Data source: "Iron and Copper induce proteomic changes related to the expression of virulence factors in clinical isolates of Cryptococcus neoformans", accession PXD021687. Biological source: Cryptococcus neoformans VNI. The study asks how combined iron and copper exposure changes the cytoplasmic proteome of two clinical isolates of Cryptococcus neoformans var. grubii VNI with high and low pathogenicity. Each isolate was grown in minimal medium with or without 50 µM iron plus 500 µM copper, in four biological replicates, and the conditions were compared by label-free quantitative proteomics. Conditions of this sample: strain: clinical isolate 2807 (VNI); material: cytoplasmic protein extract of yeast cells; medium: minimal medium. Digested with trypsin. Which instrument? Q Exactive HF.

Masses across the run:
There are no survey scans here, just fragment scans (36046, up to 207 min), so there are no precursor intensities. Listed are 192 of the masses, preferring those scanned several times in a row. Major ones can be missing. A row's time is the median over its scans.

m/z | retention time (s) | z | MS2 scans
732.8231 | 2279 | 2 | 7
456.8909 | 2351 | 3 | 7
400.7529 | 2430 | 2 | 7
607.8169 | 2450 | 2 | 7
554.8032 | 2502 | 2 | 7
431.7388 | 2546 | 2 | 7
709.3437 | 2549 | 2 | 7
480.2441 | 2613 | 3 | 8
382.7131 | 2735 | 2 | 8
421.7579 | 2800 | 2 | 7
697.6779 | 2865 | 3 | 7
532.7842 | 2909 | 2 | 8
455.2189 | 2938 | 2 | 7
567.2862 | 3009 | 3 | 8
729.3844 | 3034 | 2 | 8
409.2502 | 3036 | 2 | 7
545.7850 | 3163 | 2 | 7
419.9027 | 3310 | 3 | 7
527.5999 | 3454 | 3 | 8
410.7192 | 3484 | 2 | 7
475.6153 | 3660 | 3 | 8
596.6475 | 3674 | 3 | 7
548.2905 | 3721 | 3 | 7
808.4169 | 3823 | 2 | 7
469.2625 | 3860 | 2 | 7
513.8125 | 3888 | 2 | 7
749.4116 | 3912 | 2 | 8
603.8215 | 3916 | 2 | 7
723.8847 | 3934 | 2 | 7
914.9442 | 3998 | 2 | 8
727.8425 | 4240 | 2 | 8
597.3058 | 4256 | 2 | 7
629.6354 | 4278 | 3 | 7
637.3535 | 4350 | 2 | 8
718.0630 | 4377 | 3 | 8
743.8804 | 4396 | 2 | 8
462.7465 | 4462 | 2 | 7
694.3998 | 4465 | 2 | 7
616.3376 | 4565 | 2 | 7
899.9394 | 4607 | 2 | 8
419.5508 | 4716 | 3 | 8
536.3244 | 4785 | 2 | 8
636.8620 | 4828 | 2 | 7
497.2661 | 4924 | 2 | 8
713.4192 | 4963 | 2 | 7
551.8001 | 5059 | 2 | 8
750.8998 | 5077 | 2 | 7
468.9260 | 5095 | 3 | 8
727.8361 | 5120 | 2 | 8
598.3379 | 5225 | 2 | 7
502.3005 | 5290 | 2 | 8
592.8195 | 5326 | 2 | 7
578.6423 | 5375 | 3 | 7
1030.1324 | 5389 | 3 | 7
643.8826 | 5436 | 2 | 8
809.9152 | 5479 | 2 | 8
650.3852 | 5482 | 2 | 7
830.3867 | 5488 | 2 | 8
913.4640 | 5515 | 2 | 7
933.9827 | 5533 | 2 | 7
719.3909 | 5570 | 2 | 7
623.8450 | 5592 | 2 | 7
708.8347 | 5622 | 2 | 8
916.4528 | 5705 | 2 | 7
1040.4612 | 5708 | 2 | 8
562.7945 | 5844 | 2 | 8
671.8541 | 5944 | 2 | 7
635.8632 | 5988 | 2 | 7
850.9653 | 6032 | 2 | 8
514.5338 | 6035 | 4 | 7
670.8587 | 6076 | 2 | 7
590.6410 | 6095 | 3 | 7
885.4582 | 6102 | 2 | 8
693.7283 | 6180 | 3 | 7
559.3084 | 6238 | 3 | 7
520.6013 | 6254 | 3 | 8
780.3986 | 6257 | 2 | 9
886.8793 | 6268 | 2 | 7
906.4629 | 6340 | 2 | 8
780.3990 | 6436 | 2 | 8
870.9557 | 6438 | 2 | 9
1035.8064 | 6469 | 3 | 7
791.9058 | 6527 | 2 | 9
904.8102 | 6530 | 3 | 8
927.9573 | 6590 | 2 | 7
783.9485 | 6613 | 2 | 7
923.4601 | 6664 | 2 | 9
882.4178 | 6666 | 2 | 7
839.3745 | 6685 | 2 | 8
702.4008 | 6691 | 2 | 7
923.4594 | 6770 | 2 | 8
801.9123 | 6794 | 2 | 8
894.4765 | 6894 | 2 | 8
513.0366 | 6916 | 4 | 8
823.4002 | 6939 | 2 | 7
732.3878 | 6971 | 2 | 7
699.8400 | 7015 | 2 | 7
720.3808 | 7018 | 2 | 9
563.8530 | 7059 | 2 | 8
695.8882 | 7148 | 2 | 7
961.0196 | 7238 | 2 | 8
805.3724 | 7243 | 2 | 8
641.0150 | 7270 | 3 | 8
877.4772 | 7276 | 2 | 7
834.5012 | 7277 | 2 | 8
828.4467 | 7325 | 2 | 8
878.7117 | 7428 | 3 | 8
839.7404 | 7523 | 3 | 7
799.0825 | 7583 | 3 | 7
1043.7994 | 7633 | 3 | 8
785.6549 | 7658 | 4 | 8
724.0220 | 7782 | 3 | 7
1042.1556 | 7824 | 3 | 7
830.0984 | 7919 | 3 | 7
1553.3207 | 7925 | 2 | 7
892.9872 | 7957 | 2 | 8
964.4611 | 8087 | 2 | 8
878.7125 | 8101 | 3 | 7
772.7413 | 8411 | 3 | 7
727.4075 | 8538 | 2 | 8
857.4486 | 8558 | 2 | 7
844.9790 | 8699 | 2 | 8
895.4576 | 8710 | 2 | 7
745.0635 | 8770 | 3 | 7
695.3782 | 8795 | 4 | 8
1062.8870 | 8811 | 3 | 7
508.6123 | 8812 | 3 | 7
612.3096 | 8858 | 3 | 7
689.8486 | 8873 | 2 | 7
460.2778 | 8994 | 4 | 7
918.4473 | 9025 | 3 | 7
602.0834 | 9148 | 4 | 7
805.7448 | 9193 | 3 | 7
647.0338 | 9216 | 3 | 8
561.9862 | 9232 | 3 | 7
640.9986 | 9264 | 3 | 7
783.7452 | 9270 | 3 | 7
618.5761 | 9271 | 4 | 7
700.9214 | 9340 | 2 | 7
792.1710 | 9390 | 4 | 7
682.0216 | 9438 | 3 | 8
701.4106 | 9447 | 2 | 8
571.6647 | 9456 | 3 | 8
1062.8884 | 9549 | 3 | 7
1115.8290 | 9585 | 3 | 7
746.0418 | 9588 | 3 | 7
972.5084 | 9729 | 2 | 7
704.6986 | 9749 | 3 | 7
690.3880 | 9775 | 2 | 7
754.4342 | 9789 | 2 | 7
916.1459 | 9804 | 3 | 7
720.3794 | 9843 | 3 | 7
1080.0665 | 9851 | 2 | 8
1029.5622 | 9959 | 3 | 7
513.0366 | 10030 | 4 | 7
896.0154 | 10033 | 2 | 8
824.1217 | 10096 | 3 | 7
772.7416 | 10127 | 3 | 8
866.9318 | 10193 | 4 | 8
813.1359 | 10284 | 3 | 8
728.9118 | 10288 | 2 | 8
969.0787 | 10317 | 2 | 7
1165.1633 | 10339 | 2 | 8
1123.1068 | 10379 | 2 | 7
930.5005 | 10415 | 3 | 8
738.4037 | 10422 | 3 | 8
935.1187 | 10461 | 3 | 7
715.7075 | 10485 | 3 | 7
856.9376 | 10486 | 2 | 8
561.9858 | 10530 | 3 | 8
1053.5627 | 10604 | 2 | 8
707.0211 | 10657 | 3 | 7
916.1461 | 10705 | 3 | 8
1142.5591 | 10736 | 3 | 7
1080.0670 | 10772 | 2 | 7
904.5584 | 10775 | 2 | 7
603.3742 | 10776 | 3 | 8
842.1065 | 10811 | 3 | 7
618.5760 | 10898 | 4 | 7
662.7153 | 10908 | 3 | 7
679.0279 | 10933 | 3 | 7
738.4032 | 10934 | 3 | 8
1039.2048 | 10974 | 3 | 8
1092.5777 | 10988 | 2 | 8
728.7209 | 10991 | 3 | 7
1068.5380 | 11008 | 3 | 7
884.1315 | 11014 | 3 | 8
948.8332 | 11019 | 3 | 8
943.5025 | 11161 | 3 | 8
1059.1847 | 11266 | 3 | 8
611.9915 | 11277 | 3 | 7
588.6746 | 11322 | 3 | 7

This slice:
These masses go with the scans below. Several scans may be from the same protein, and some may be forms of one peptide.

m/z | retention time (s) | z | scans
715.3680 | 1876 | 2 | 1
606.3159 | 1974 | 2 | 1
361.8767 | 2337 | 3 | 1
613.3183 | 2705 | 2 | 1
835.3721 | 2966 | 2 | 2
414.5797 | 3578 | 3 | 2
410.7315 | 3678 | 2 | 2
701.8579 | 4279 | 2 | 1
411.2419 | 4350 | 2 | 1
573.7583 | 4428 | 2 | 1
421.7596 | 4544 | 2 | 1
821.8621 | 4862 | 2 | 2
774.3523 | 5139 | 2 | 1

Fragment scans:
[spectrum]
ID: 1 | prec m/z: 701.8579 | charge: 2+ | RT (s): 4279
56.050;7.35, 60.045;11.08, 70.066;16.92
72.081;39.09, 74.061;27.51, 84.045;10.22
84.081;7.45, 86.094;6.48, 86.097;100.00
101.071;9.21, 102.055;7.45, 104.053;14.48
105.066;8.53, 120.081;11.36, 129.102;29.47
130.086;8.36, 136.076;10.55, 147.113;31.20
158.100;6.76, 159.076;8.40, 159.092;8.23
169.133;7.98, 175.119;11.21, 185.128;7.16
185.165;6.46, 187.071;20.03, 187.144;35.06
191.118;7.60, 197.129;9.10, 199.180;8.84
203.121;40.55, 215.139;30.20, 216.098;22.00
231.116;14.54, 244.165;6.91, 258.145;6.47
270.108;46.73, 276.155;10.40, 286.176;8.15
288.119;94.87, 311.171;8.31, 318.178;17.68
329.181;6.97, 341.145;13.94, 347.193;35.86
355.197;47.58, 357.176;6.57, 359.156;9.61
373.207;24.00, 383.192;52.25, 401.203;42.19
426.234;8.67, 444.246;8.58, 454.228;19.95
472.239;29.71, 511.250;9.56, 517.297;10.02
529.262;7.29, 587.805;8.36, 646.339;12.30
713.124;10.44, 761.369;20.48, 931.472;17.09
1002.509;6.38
Marked peaks:
147.11	y1+
276.16	y2+
347.19	y3+
517.30	y5+
646.34	y6+
761.37	y7+
931.47	y9+
1002.51	y10+
187.07	b2+
288.12	b3+
401.20	b4+
472.24	b5+
529.26	b6+
129.10	y1-H2O+
130.09	y1-NH3+
258.15	y2-H2O+
329.18	y3-H2O+
270.11	b3-H2O+
383.19	b4-H2O+
454.23	b5-H2O+
511.25	b6-H2O+
159.08	a2+
373.21	a4+
444.25	a5+
185.13	internal IA
187.14	internal TI-CO
197.13	internal TI-H2O
215.14	internal TI
286.18	internal TIA
357.18	internal AGLD
74.06	immonium T
84.05	immonium E-H2O
84.08	immonium K-NH3
86.10	immonium L/I
102.06	immonium E
Putative peptide: ADTIAGLDEGIAEK
Confidence in the match: very high
Other contenders: none in contention
Protein: Sugar phosphate phosphatase (CNAG_06566, J9VR17)

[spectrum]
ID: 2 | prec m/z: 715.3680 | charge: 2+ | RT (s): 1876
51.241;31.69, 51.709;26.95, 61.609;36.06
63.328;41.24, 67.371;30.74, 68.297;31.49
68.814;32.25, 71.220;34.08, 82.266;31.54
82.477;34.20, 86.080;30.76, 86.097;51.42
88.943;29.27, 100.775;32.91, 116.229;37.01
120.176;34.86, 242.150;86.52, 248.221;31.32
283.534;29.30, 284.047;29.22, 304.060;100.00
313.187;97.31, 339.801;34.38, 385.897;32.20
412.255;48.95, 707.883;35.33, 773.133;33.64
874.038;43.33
Marked peaks:
242.15	b2+
313.19	b3+
412.26	b4+
86.10	immonium L/I
Putative peptide: LQAVGSEAQAEQAK
Confidence in the match: low
Other contenders: none in contention
Protein: Sugar phosphate phosphatase (CNAG_06566, J9VR17), if the peptide is right

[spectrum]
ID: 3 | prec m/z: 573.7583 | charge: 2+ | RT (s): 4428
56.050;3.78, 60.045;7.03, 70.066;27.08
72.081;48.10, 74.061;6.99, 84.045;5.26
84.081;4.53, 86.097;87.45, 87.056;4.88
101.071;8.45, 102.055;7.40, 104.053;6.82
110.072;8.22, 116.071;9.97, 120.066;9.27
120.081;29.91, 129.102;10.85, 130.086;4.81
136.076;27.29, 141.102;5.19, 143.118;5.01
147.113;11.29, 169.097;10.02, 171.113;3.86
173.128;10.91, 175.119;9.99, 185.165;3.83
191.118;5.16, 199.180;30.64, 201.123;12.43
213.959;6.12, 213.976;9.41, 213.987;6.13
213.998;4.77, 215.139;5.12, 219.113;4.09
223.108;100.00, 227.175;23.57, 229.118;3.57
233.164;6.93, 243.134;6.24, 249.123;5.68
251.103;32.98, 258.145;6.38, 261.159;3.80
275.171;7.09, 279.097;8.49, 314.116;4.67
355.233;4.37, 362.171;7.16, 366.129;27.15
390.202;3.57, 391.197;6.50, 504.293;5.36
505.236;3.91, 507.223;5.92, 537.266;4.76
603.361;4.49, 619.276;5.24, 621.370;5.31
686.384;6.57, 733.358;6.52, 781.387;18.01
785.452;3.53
Marked peaks:
147.11	y1+
275.17	y2+
390.20	y3+
537.27	y4+
781.39	y6+
391.20	y6++
251.10	b2+
366.13	b3+
129.10	y1-H2O+
130.09	y1-NH3+
258.15	y2-NH3+
60.05	a1+
223.11	a2+
507.22	internal DPFF
70.07	immonium P
84.05	immonium Q-NH3
84.08	immonium K-NH3
101.07	immonium Q
120.08	immonium F
136.08	immonium Y
Putative peptide: SYDPFFDQK
Confidence in the match: very high
Other contenders: none in contention
Protein: Sugar phosphate phosphatase (CNAG_06566, J9VR17)

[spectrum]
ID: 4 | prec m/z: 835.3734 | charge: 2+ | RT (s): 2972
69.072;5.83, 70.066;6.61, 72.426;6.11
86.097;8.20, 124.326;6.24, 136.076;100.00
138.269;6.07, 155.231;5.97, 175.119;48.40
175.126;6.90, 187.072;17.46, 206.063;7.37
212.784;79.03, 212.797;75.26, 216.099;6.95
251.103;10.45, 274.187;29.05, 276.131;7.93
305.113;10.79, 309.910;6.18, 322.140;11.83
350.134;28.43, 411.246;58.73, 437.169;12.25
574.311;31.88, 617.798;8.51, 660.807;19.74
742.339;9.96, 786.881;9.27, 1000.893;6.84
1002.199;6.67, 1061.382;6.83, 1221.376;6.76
Marked peaks:
175.12	y1+
274.19	y2+
411.25	y3+
574.31	y4+
660.81	y11++
742.34	y12++
187.07	b2+
350.13	b3+
437.17	b4+
322.14	a3+
216.10	internal NT
251.10	internal YS
86.10	immonium L/I
136.08	immonium Y
Putative peptide: DAYSGNTC[Carbamidomethyl]NLYHVR
Confidence in the match: very high
Other contenders: none in contention
Protein: proteasome endopeptidase complex (CNAG_05770, J9VWK9)

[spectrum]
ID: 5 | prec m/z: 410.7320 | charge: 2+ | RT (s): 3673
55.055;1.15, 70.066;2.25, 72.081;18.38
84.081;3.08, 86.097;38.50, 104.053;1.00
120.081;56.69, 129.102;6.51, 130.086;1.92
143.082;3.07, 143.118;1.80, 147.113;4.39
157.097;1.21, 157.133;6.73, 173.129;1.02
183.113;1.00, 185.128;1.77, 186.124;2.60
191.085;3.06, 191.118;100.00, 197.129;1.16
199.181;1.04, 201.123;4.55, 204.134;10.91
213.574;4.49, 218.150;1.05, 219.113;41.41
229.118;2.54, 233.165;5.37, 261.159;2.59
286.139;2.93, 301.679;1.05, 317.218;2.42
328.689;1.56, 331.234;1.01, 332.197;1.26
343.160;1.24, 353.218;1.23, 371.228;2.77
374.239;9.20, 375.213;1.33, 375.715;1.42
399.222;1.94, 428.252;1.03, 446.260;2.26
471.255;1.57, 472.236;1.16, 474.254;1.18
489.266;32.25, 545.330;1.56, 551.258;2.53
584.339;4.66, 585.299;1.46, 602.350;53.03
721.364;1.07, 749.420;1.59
Marked peaks: no ion series assigned
Putative peptide: unknown

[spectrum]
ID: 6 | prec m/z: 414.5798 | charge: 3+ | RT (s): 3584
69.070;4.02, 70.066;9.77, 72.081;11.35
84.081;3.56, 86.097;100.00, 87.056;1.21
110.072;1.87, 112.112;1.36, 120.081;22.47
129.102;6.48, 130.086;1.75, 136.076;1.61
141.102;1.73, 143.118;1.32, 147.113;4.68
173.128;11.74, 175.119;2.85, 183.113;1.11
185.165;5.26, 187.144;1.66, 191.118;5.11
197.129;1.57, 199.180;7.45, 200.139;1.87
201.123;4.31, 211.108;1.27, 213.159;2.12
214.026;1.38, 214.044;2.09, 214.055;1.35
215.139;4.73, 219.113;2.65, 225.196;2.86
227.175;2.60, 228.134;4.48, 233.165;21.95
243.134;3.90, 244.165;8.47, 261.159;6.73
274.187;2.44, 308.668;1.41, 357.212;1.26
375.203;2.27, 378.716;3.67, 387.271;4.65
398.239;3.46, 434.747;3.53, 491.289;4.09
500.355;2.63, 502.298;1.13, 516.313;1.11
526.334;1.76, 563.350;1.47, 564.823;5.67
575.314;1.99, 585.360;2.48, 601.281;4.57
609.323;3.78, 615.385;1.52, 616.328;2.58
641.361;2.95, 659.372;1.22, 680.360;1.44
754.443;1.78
Marked peaks:
147.11	y1+
244.17	y2+
398.24	y4+
526.33	y5+
641.36	y6+
754.44	y7+
434.75	y8++
491.29	y9++
564.82	y10++
261.16	b2+
129.10	y1-H2O+
130.09	y1-NH3+
233.17	a2+
200.14	internal IN-CO
228.13	internal IN
357.21	internal LDK
375.20	internal FIN
70.07	immonium P
84.08	immonium K-NH3
86.10	immonium L/I
87.06	immonium N
120.08	immonium F
Putative peptide: IFINLDKPGPK
Confidence in the match: very high
Other contenders: none in contention
Protein: NADH dehydrogenase (Ubiquinone) Fe-S protein 6 (CNAG_06138, J9W075)

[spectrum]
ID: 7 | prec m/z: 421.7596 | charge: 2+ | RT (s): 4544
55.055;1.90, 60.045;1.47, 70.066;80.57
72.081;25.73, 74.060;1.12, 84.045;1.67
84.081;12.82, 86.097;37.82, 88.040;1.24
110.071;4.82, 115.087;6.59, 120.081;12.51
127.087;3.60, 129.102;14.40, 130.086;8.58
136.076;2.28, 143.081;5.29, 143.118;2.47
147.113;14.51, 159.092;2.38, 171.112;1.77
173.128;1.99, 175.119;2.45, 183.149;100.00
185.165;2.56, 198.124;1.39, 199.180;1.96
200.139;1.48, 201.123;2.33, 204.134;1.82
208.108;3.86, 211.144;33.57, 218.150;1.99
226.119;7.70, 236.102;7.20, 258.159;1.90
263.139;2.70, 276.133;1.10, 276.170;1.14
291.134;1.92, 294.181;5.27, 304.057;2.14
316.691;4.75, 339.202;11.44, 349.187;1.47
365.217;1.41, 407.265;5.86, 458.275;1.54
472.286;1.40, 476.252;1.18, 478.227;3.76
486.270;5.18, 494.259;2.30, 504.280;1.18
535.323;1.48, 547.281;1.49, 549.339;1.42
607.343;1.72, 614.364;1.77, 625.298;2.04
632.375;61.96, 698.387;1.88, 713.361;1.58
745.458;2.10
Marked peaks:
147.11	y1+
294.18	y2+
407.27	y3+
535.32	y4+
632.38	y5+
316.69	y5++
745.46	y6+
211.14	b2+
549.34	b5+
129.10	y1-H2O+
130.09	y1-NH3+
276.17	y2-H2O+
183.15	a2+
198.12	internal PQ-CO
226.12	internal PQ
339.20	internal LPQ
486.27	internal PQLF
70.07	immonium P
84.05	immonium Q-NH3
84.08	immonium K-NH3
86.10	immonium L/I
120.08	immonium F
Putative peptide: PLPQLFK
Confidence in the match: very high
Other contenders: none in contention
Protein: Sugar phosphate phosphatase (CNAG_06566, J9VR17)

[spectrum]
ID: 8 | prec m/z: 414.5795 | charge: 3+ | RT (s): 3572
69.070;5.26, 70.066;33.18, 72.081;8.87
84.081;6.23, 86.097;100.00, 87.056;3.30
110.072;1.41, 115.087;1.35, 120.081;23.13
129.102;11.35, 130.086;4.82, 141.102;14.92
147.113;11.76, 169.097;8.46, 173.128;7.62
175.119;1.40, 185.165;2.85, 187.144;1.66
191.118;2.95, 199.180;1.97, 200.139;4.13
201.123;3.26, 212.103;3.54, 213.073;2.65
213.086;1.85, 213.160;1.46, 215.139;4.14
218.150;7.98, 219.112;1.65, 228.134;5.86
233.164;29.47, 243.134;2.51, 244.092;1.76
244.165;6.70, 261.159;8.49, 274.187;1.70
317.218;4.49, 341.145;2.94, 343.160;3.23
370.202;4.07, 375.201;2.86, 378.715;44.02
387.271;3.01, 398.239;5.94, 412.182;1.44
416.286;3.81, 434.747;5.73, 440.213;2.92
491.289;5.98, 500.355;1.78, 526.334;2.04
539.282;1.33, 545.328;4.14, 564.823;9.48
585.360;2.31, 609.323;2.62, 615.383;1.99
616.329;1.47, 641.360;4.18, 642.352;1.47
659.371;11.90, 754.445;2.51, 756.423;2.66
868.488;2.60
Same precursor as scan 6 and at about the same time. The peaks in common include that scan's y2+, y4+, y5+, y6+, y7+, y8++, y9++ and y10++.
Marked peaks:
147.11	y1+
244.17	y2+
398.24	y4+
526.33	y5+
641.36	y6+
754.45	y7+
868.49	y8+
434.75	y8++
491.29	y9++
564.82	y10++
261.16	b2+
129.10	y1-H2O+
130.09	y1-NH3+
233.16	a2+
200.14	internal IN-CO
228.13	internal IN
343.16	internal NLD
375.20	internal FIN
70.07	immonium P
84.08	immonium K-NH3
86.10	immonium L/I
87.06	immonium N
120.08	immonium F
Putative peptide: IFINLDKPGPK
Confidence in the match: very high
Other contenders: none in contention
Protein: NADH dehydrogenase (Ubiquinone) Fe-S protein 6 (CNAG_06138, J9W075)

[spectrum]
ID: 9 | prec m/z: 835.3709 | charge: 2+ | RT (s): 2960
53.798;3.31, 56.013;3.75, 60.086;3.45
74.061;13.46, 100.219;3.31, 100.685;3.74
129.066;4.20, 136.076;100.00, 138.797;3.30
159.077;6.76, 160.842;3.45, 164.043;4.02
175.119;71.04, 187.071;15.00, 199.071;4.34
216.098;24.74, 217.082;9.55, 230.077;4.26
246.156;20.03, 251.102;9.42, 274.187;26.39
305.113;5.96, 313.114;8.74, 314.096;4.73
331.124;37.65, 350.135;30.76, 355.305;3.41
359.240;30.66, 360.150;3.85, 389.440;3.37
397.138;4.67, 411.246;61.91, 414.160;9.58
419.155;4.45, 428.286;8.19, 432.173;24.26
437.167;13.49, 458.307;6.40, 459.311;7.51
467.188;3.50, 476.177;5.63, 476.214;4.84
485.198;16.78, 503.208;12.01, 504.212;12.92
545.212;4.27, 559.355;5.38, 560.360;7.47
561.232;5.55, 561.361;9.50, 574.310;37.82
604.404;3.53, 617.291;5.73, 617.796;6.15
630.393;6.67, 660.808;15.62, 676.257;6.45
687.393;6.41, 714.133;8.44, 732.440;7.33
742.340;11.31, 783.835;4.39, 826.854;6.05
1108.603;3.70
Same precursor as scan 4 and at about the same time. The peaks in common include scan 4's b3+, b4+, y1+, y2+, y3+, y4+, y11++ and y12++.
Marked peaks:
175.12	y1+
274.19	y2+
411.25	y3+
574.31	y4+
687.39	y5+
617.29	y10++
660.81	y11++
742.34	y12++
187.07	b2+
350.14	b3+
437.17	b4+
419.16	b4-H2O+
476.18	b5-H2O+
159.08	a2+
826.85	parent-NH3++
216.10	internal NT
251.10	internal YS
360.15	internal SGNT
74.06	immonium T
136.08	immonium Y
617.80	y10++ isotope
Putative peptide: DAYSGNTC[Carbamidomethyl]NLYHVR
Confidence in the match: very high
Other contenders: none in contention
Protein: proteasome endopeptidase complex (CNAG_05770, J9VWK9)

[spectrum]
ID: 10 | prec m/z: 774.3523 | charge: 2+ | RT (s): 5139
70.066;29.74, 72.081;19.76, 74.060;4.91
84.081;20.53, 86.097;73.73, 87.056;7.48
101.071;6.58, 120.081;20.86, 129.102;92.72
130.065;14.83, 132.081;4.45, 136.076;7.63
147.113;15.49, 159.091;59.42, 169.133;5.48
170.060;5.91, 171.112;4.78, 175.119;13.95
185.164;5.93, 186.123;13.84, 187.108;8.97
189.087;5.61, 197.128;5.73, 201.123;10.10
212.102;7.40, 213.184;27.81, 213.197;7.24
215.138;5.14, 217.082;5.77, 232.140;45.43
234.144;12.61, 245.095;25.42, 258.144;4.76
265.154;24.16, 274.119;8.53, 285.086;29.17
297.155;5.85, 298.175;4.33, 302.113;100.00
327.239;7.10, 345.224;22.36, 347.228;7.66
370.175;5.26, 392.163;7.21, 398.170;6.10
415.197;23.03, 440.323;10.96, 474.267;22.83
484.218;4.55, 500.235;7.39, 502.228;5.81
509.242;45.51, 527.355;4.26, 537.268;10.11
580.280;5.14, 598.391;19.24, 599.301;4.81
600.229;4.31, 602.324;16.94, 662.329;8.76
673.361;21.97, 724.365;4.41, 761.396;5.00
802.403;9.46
Marked peaks:
175.12	y1+
232.14	y2+
345.22	y3+
474.27	y4+
602.32	y5+
673.36	y6+
802.40	y7+
302.11	b2+
415.20	b3+
502.23	b4+
484.22	b4-H2O+
274.12	a2+
171.11	internal LG
201.12	internal LS
86.10	immonium L/I
101.07	immonium Q
159.09	immonium W
Putative peptide: WDLSDEEAQELGR
Confidence in the match: very high
Other contenders: none in contention
Protein: proteasome endopeptidase complex (CNAG_05770, J9VWK9)

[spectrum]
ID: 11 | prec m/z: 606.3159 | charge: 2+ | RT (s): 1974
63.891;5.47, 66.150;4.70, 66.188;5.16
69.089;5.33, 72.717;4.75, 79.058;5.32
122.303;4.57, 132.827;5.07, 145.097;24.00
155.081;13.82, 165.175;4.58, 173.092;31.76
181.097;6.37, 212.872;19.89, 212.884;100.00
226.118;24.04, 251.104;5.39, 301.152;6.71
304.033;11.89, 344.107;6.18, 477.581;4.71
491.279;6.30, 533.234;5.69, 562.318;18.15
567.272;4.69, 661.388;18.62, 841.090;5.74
Marked peaks:
491.28	y5+
562.32	y6+
661.39	y7+
173.09	b2+
301.15	b4+
155.08	b2-H2O+
226.12	b3-H2O+
533.23	b6-H2O+
145.10	a2+
251.10	internal SY
Putative peptide: ATAGSYVASGTVK
Confidence in the match: high
Other contenders: none in contention
Protein: proteasome endopeptidase complex (CNAG_05770, J9VWK9)

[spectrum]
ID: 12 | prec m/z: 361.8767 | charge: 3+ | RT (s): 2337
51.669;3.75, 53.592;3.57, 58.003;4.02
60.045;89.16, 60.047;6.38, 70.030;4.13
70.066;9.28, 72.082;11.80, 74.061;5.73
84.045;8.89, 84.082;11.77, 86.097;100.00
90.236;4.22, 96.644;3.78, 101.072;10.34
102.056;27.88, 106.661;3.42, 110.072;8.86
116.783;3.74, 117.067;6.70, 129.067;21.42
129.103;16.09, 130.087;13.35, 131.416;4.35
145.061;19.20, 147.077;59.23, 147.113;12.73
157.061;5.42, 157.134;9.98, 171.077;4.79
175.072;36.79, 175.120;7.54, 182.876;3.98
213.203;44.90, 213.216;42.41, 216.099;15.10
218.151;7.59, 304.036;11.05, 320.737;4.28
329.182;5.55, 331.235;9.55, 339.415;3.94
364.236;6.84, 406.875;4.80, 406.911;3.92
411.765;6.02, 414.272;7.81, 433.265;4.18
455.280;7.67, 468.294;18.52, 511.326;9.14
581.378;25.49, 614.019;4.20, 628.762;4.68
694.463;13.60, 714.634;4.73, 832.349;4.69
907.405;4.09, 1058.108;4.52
Marked peaks:
147.11	y1+
74.06	y1++
218.15	y2+
331.24	y3+
468.29	y4+
581.38	y5+
694.46	y6+
411.77	y8++
455.28	y9++
175.07	b2+
129.10	y1-H2O+
130.09	y1-NH3+
157.06	b2-H2O+
60.05	a1+
147.08	a2+
101.07	internal GA-CO
117.07	internal SG-CO
129.07	internal GA
145.06	internal SG
216.10	internal SGA
329.18	internal SGAI
364.24	internal ILH
84.08	immonium K-NH3
86.10	immonium L/I
110.07	immonium H
Putative peptide: SSSGAILHLAK
Confidence in the match: very high
Other contenders: none in contention
Protein: Sugar phosphate phosphatase (CNAG_06566, J9VR17)

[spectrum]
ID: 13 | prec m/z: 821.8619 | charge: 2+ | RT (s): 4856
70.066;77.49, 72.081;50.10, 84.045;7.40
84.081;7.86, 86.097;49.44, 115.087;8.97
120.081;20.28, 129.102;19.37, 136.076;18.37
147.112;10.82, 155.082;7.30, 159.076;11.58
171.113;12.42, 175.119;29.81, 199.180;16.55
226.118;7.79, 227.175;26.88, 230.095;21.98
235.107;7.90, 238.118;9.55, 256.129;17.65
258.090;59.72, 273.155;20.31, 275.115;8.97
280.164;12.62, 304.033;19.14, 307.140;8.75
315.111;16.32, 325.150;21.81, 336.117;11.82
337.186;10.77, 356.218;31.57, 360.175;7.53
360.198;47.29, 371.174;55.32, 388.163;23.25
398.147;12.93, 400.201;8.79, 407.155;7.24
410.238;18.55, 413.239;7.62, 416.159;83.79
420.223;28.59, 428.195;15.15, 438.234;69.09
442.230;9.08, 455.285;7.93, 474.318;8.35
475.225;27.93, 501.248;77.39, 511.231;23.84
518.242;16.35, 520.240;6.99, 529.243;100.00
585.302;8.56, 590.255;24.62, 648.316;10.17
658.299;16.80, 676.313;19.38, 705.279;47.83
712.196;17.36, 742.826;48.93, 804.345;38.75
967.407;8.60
Marked peaks:
175.12	y1+
360.20	y3+
475.23	y4+
590.26	y5+
705.28	y6+
804.35	y7+
967.41	y8+
742.83	y12++
159.08	b2+
256.13	b3+
416.16	b4+
529.24	b5+
676.31	b6+
238.12	b3-H2O+
398.15	b4-H2O+
511.23	b5-H2O+
658.30	b6-H2O+
388.16	a4+
501.25	a5+
648.32	a6+
155.08	internal GP
230.10	internal PC[Carbamidomethyl]-CO
258.09	internal PC[Carbamidomethyl]
315.11	internal GPC[Carbamidomethyl]
371.17	internal PC[Carbamidomethyl]I
428.20	internal GPC[Carbamidomethyl]I
518.24	internal PC[Carbamidomethyl]IF
70.07	immonium P
72.08	immonium V
84.05	immonium Q-NH3
86.10	immonium L/I
120.08	immonium F
136.08	immonium Y
Putative peptide: TGPC[Carbamidomethyl]IFYVDDDGQR
Confidence in the match: very high
Other contenders: none in contention
Protein: proteasome endopeptidase complex (CNAG_05770, J9VWK9)

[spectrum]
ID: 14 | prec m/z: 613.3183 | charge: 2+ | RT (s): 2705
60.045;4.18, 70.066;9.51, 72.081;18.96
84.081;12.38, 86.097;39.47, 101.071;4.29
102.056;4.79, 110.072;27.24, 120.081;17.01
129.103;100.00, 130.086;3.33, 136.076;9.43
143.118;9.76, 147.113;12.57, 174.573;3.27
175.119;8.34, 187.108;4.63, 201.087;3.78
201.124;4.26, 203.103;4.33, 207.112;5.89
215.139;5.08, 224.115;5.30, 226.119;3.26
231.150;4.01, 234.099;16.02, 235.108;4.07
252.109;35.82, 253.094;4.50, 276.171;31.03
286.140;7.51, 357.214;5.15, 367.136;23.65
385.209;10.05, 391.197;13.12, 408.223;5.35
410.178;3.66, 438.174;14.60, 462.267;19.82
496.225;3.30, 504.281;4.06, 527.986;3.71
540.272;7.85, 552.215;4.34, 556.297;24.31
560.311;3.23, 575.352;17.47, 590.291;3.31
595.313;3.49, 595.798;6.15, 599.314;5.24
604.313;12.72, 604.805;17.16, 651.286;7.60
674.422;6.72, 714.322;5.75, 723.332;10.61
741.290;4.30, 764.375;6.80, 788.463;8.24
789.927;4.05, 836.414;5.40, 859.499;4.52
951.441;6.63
Marked peaks:
175.12	y1+
462.27	y4+
575.35	y5+
674.42	y6+
788.46	y7+
859.50	y8+
556.30	y10++
252.11	b3+
367.14	b4+
438.17	b5+
552.22	b6+
651.29	b7+
764.38	b8+
234.10	b3-H2O+
224.12	a3+
410.18	a5+
604.31	parent-H2O++
604.81	parent-NH3++
201.12	internal LS
253.09	internal HD
60.05	immonium S
72.08	immonium V
86.10	immonium L/I
110.07	immonium H
Putative peptide: GGHDANVLSSLR
Confidence in the match: very high
Other contenders: none in contention
Protein: Thioesterase domain-containing protein (CNAG_00688, J9VEP4)

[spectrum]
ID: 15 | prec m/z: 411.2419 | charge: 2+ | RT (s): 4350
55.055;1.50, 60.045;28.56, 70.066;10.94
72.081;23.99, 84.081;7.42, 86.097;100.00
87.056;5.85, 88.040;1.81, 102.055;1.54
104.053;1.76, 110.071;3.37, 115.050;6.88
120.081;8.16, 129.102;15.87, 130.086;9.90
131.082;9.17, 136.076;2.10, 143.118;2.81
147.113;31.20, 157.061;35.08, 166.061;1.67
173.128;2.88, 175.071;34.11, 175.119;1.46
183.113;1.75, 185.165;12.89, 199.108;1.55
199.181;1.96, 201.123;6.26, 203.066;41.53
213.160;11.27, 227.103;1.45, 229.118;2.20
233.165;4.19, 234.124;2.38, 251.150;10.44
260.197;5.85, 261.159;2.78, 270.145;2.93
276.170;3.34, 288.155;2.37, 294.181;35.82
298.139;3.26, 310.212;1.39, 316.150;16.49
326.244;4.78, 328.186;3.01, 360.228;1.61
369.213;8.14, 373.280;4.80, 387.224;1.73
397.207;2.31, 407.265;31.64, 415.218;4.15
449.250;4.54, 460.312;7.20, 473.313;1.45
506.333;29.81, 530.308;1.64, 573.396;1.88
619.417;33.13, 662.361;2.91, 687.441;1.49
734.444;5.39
Marked peaks:
147.11	y1+
294.18	y2+
407.27	y3+
506.33	y4+
619.42	y5+
310.21	y5++
734.44	y6+
203.07	b2+
316.15	b3+
415.22	b4+
129.10	y1-H2O+
130.09	y1-NH3+
276.17	y2-H2O+
298.14	b3-H2O+
397.21	b4-H2O+
60.05	a1+
175.07	a2+
288.16	a3+
387.22	a4+
185.17	internal LV-CO
201.12	internal DL-CO
213.16	internal LV
229.12	internal DL
233.17	internal IF-CO
261.16	internal IF
326.24	internal LVI
328.19	internal DLV
360.23	internal VIF
473.31	internal LVIF
72.08	immonium V
84.08	immonium K-NH3
86.10	immonium L/I
88.04	immonium D
120.08	immonium F
Putative peptide: SDLVIFK
Confidence in the match: very high
Other contenders: none in contention
Protein: Sugar phosphate phosphatase (CNAG_06566, J9VR17)

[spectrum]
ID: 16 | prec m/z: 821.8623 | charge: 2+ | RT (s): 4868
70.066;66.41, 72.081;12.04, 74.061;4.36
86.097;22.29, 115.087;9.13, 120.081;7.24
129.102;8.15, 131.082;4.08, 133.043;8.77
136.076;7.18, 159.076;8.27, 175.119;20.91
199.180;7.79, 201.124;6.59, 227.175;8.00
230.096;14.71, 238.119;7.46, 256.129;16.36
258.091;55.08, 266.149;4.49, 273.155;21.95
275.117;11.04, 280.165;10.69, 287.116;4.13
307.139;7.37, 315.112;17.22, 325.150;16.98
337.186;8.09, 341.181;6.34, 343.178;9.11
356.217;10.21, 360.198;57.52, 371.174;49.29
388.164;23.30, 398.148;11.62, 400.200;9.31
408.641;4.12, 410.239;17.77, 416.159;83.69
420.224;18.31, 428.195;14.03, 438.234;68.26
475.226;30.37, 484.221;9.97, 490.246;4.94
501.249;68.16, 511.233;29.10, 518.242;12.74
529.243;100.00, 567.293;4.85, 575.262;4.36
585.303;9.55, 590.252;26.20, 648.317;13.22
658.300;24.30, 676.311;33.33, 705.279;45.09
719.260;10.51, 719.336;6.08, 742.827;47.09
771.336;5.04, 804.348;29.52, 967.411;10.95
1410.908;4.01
Same precursor as scan 13 and at about the same time. The peaks in common include scan 13's y1+, y3+, y4+, y5+, y6+, y7+, y8+ and y12++.
Marked peaks:
175.12	y1+
360.20	y3+
475.23	y4+
590.25	y5+
705.28	y6+
804.35	y7+
967.41	y8+
742.83	y12++
771.34	y13++
159.08	b2+
256.13	b3+
416.16	b4+
529.24	b5+
676.31	b6+
238.12	b3-H2O+
398.15	b4-H2O+
511.23	b5-H2O+
658.30	b6-H2O+
74.06	a1+
131.08	a2+
388.16	a4+
501.25	a5+
648.32	a6+
230.10	internal PC[Carbamidomethyl]-CO
258.09	internal PC[Carbamidomethyl]
315.11	internal GPC[Carbamidomethyl]
371.17	internal PC[Carbamidomethyl]I
428.20	internal GPC[Carbamidomethyl]I
518.24	internal PC[Carbamidomethyl]IF
70.07	immonium P
72.08	immonium V
86.10	immonium L/I
120.08	immonium F
133.04	immonium C(cam)
136.08	immonium Y
Putative peptide: TGPC[Carbamidomethyl]IFYVDDDGQR
Confidence in the match: very high
Other contenders: none in contention
Protein: proteasome endopeptidase complex (CNAG_05770, J9VWK9)

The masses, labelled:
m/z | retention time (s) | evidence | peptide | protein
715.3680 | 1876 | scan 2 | LQAVGSEAQAEQAK (uncertain) | Sugar phosphate phosphatase (J9VR17), if the peptide is right
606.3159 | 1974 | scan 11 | ATAGSYVASGTVK | proteasome endopeptidase complex (J9VWK9)
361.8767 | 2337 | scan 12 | SSSGAILHLAK | Sugar phosphate phosphatase (J9VR17)
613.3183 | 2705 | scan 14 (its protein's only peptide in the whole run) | GGHDANVLSSLR | Thioesterase domain-containing protein (J9VEP4) (rests on one peptide)
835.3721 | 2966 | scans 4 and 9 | DAYSGNTC[Carbamidomethyl]NLYHVR | proteasome endopeptidase complex (J9VWK9)
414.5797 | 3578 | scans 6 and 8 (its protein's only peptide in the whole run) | IFINLDKPGPK | NADH dehydrogenase (Ubiquinone) Fe-S protein 6 (J9W075) (rests on one peptide)
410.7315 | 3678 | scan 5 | unknown | -
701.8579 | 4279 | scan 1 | ADTIAGLDEGIAEK | Sugar phosphate phosphatase (J9VR17)
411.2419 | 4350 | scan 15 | SDLVIFK | Sugar phosphate phosphatase (J9VR17)
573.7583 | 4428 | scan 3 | SYDPFFDQK | Sugar phosphate phosphatase (J9VR17)
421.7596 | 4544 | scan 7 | PLPQLFK | Sugar phosphate phosphatase (J9VR17)
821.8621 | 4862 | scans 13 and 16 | TGPC[Carbamidomethyl]IFYVDDDGQR | proteasome endopeptidase complex (J9VWK9)
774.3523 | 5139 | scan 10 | WDLSDEEAQELGR | proteasome endopeptidase complex (J9VWK9)

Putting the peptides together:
- Scans 1, 3, 7, 12 and 15: 5 peptides of Sugar phosphate phosphatase (CNAG_06566, J9VR17). These scans cover residues 2-8, 140-148, 154-164, 393-399 and 440-453 of its 476 residues. Scan 2 may belong here too.
- Scans 4, 9, 10, 11, 13 and 16: 4 peptides of proteasome endopeptidase complex (CNAG_05770, J9VWK9). These scans cover residues 133-145, 220-233, 258-270 and 280-293 of its 332 residues.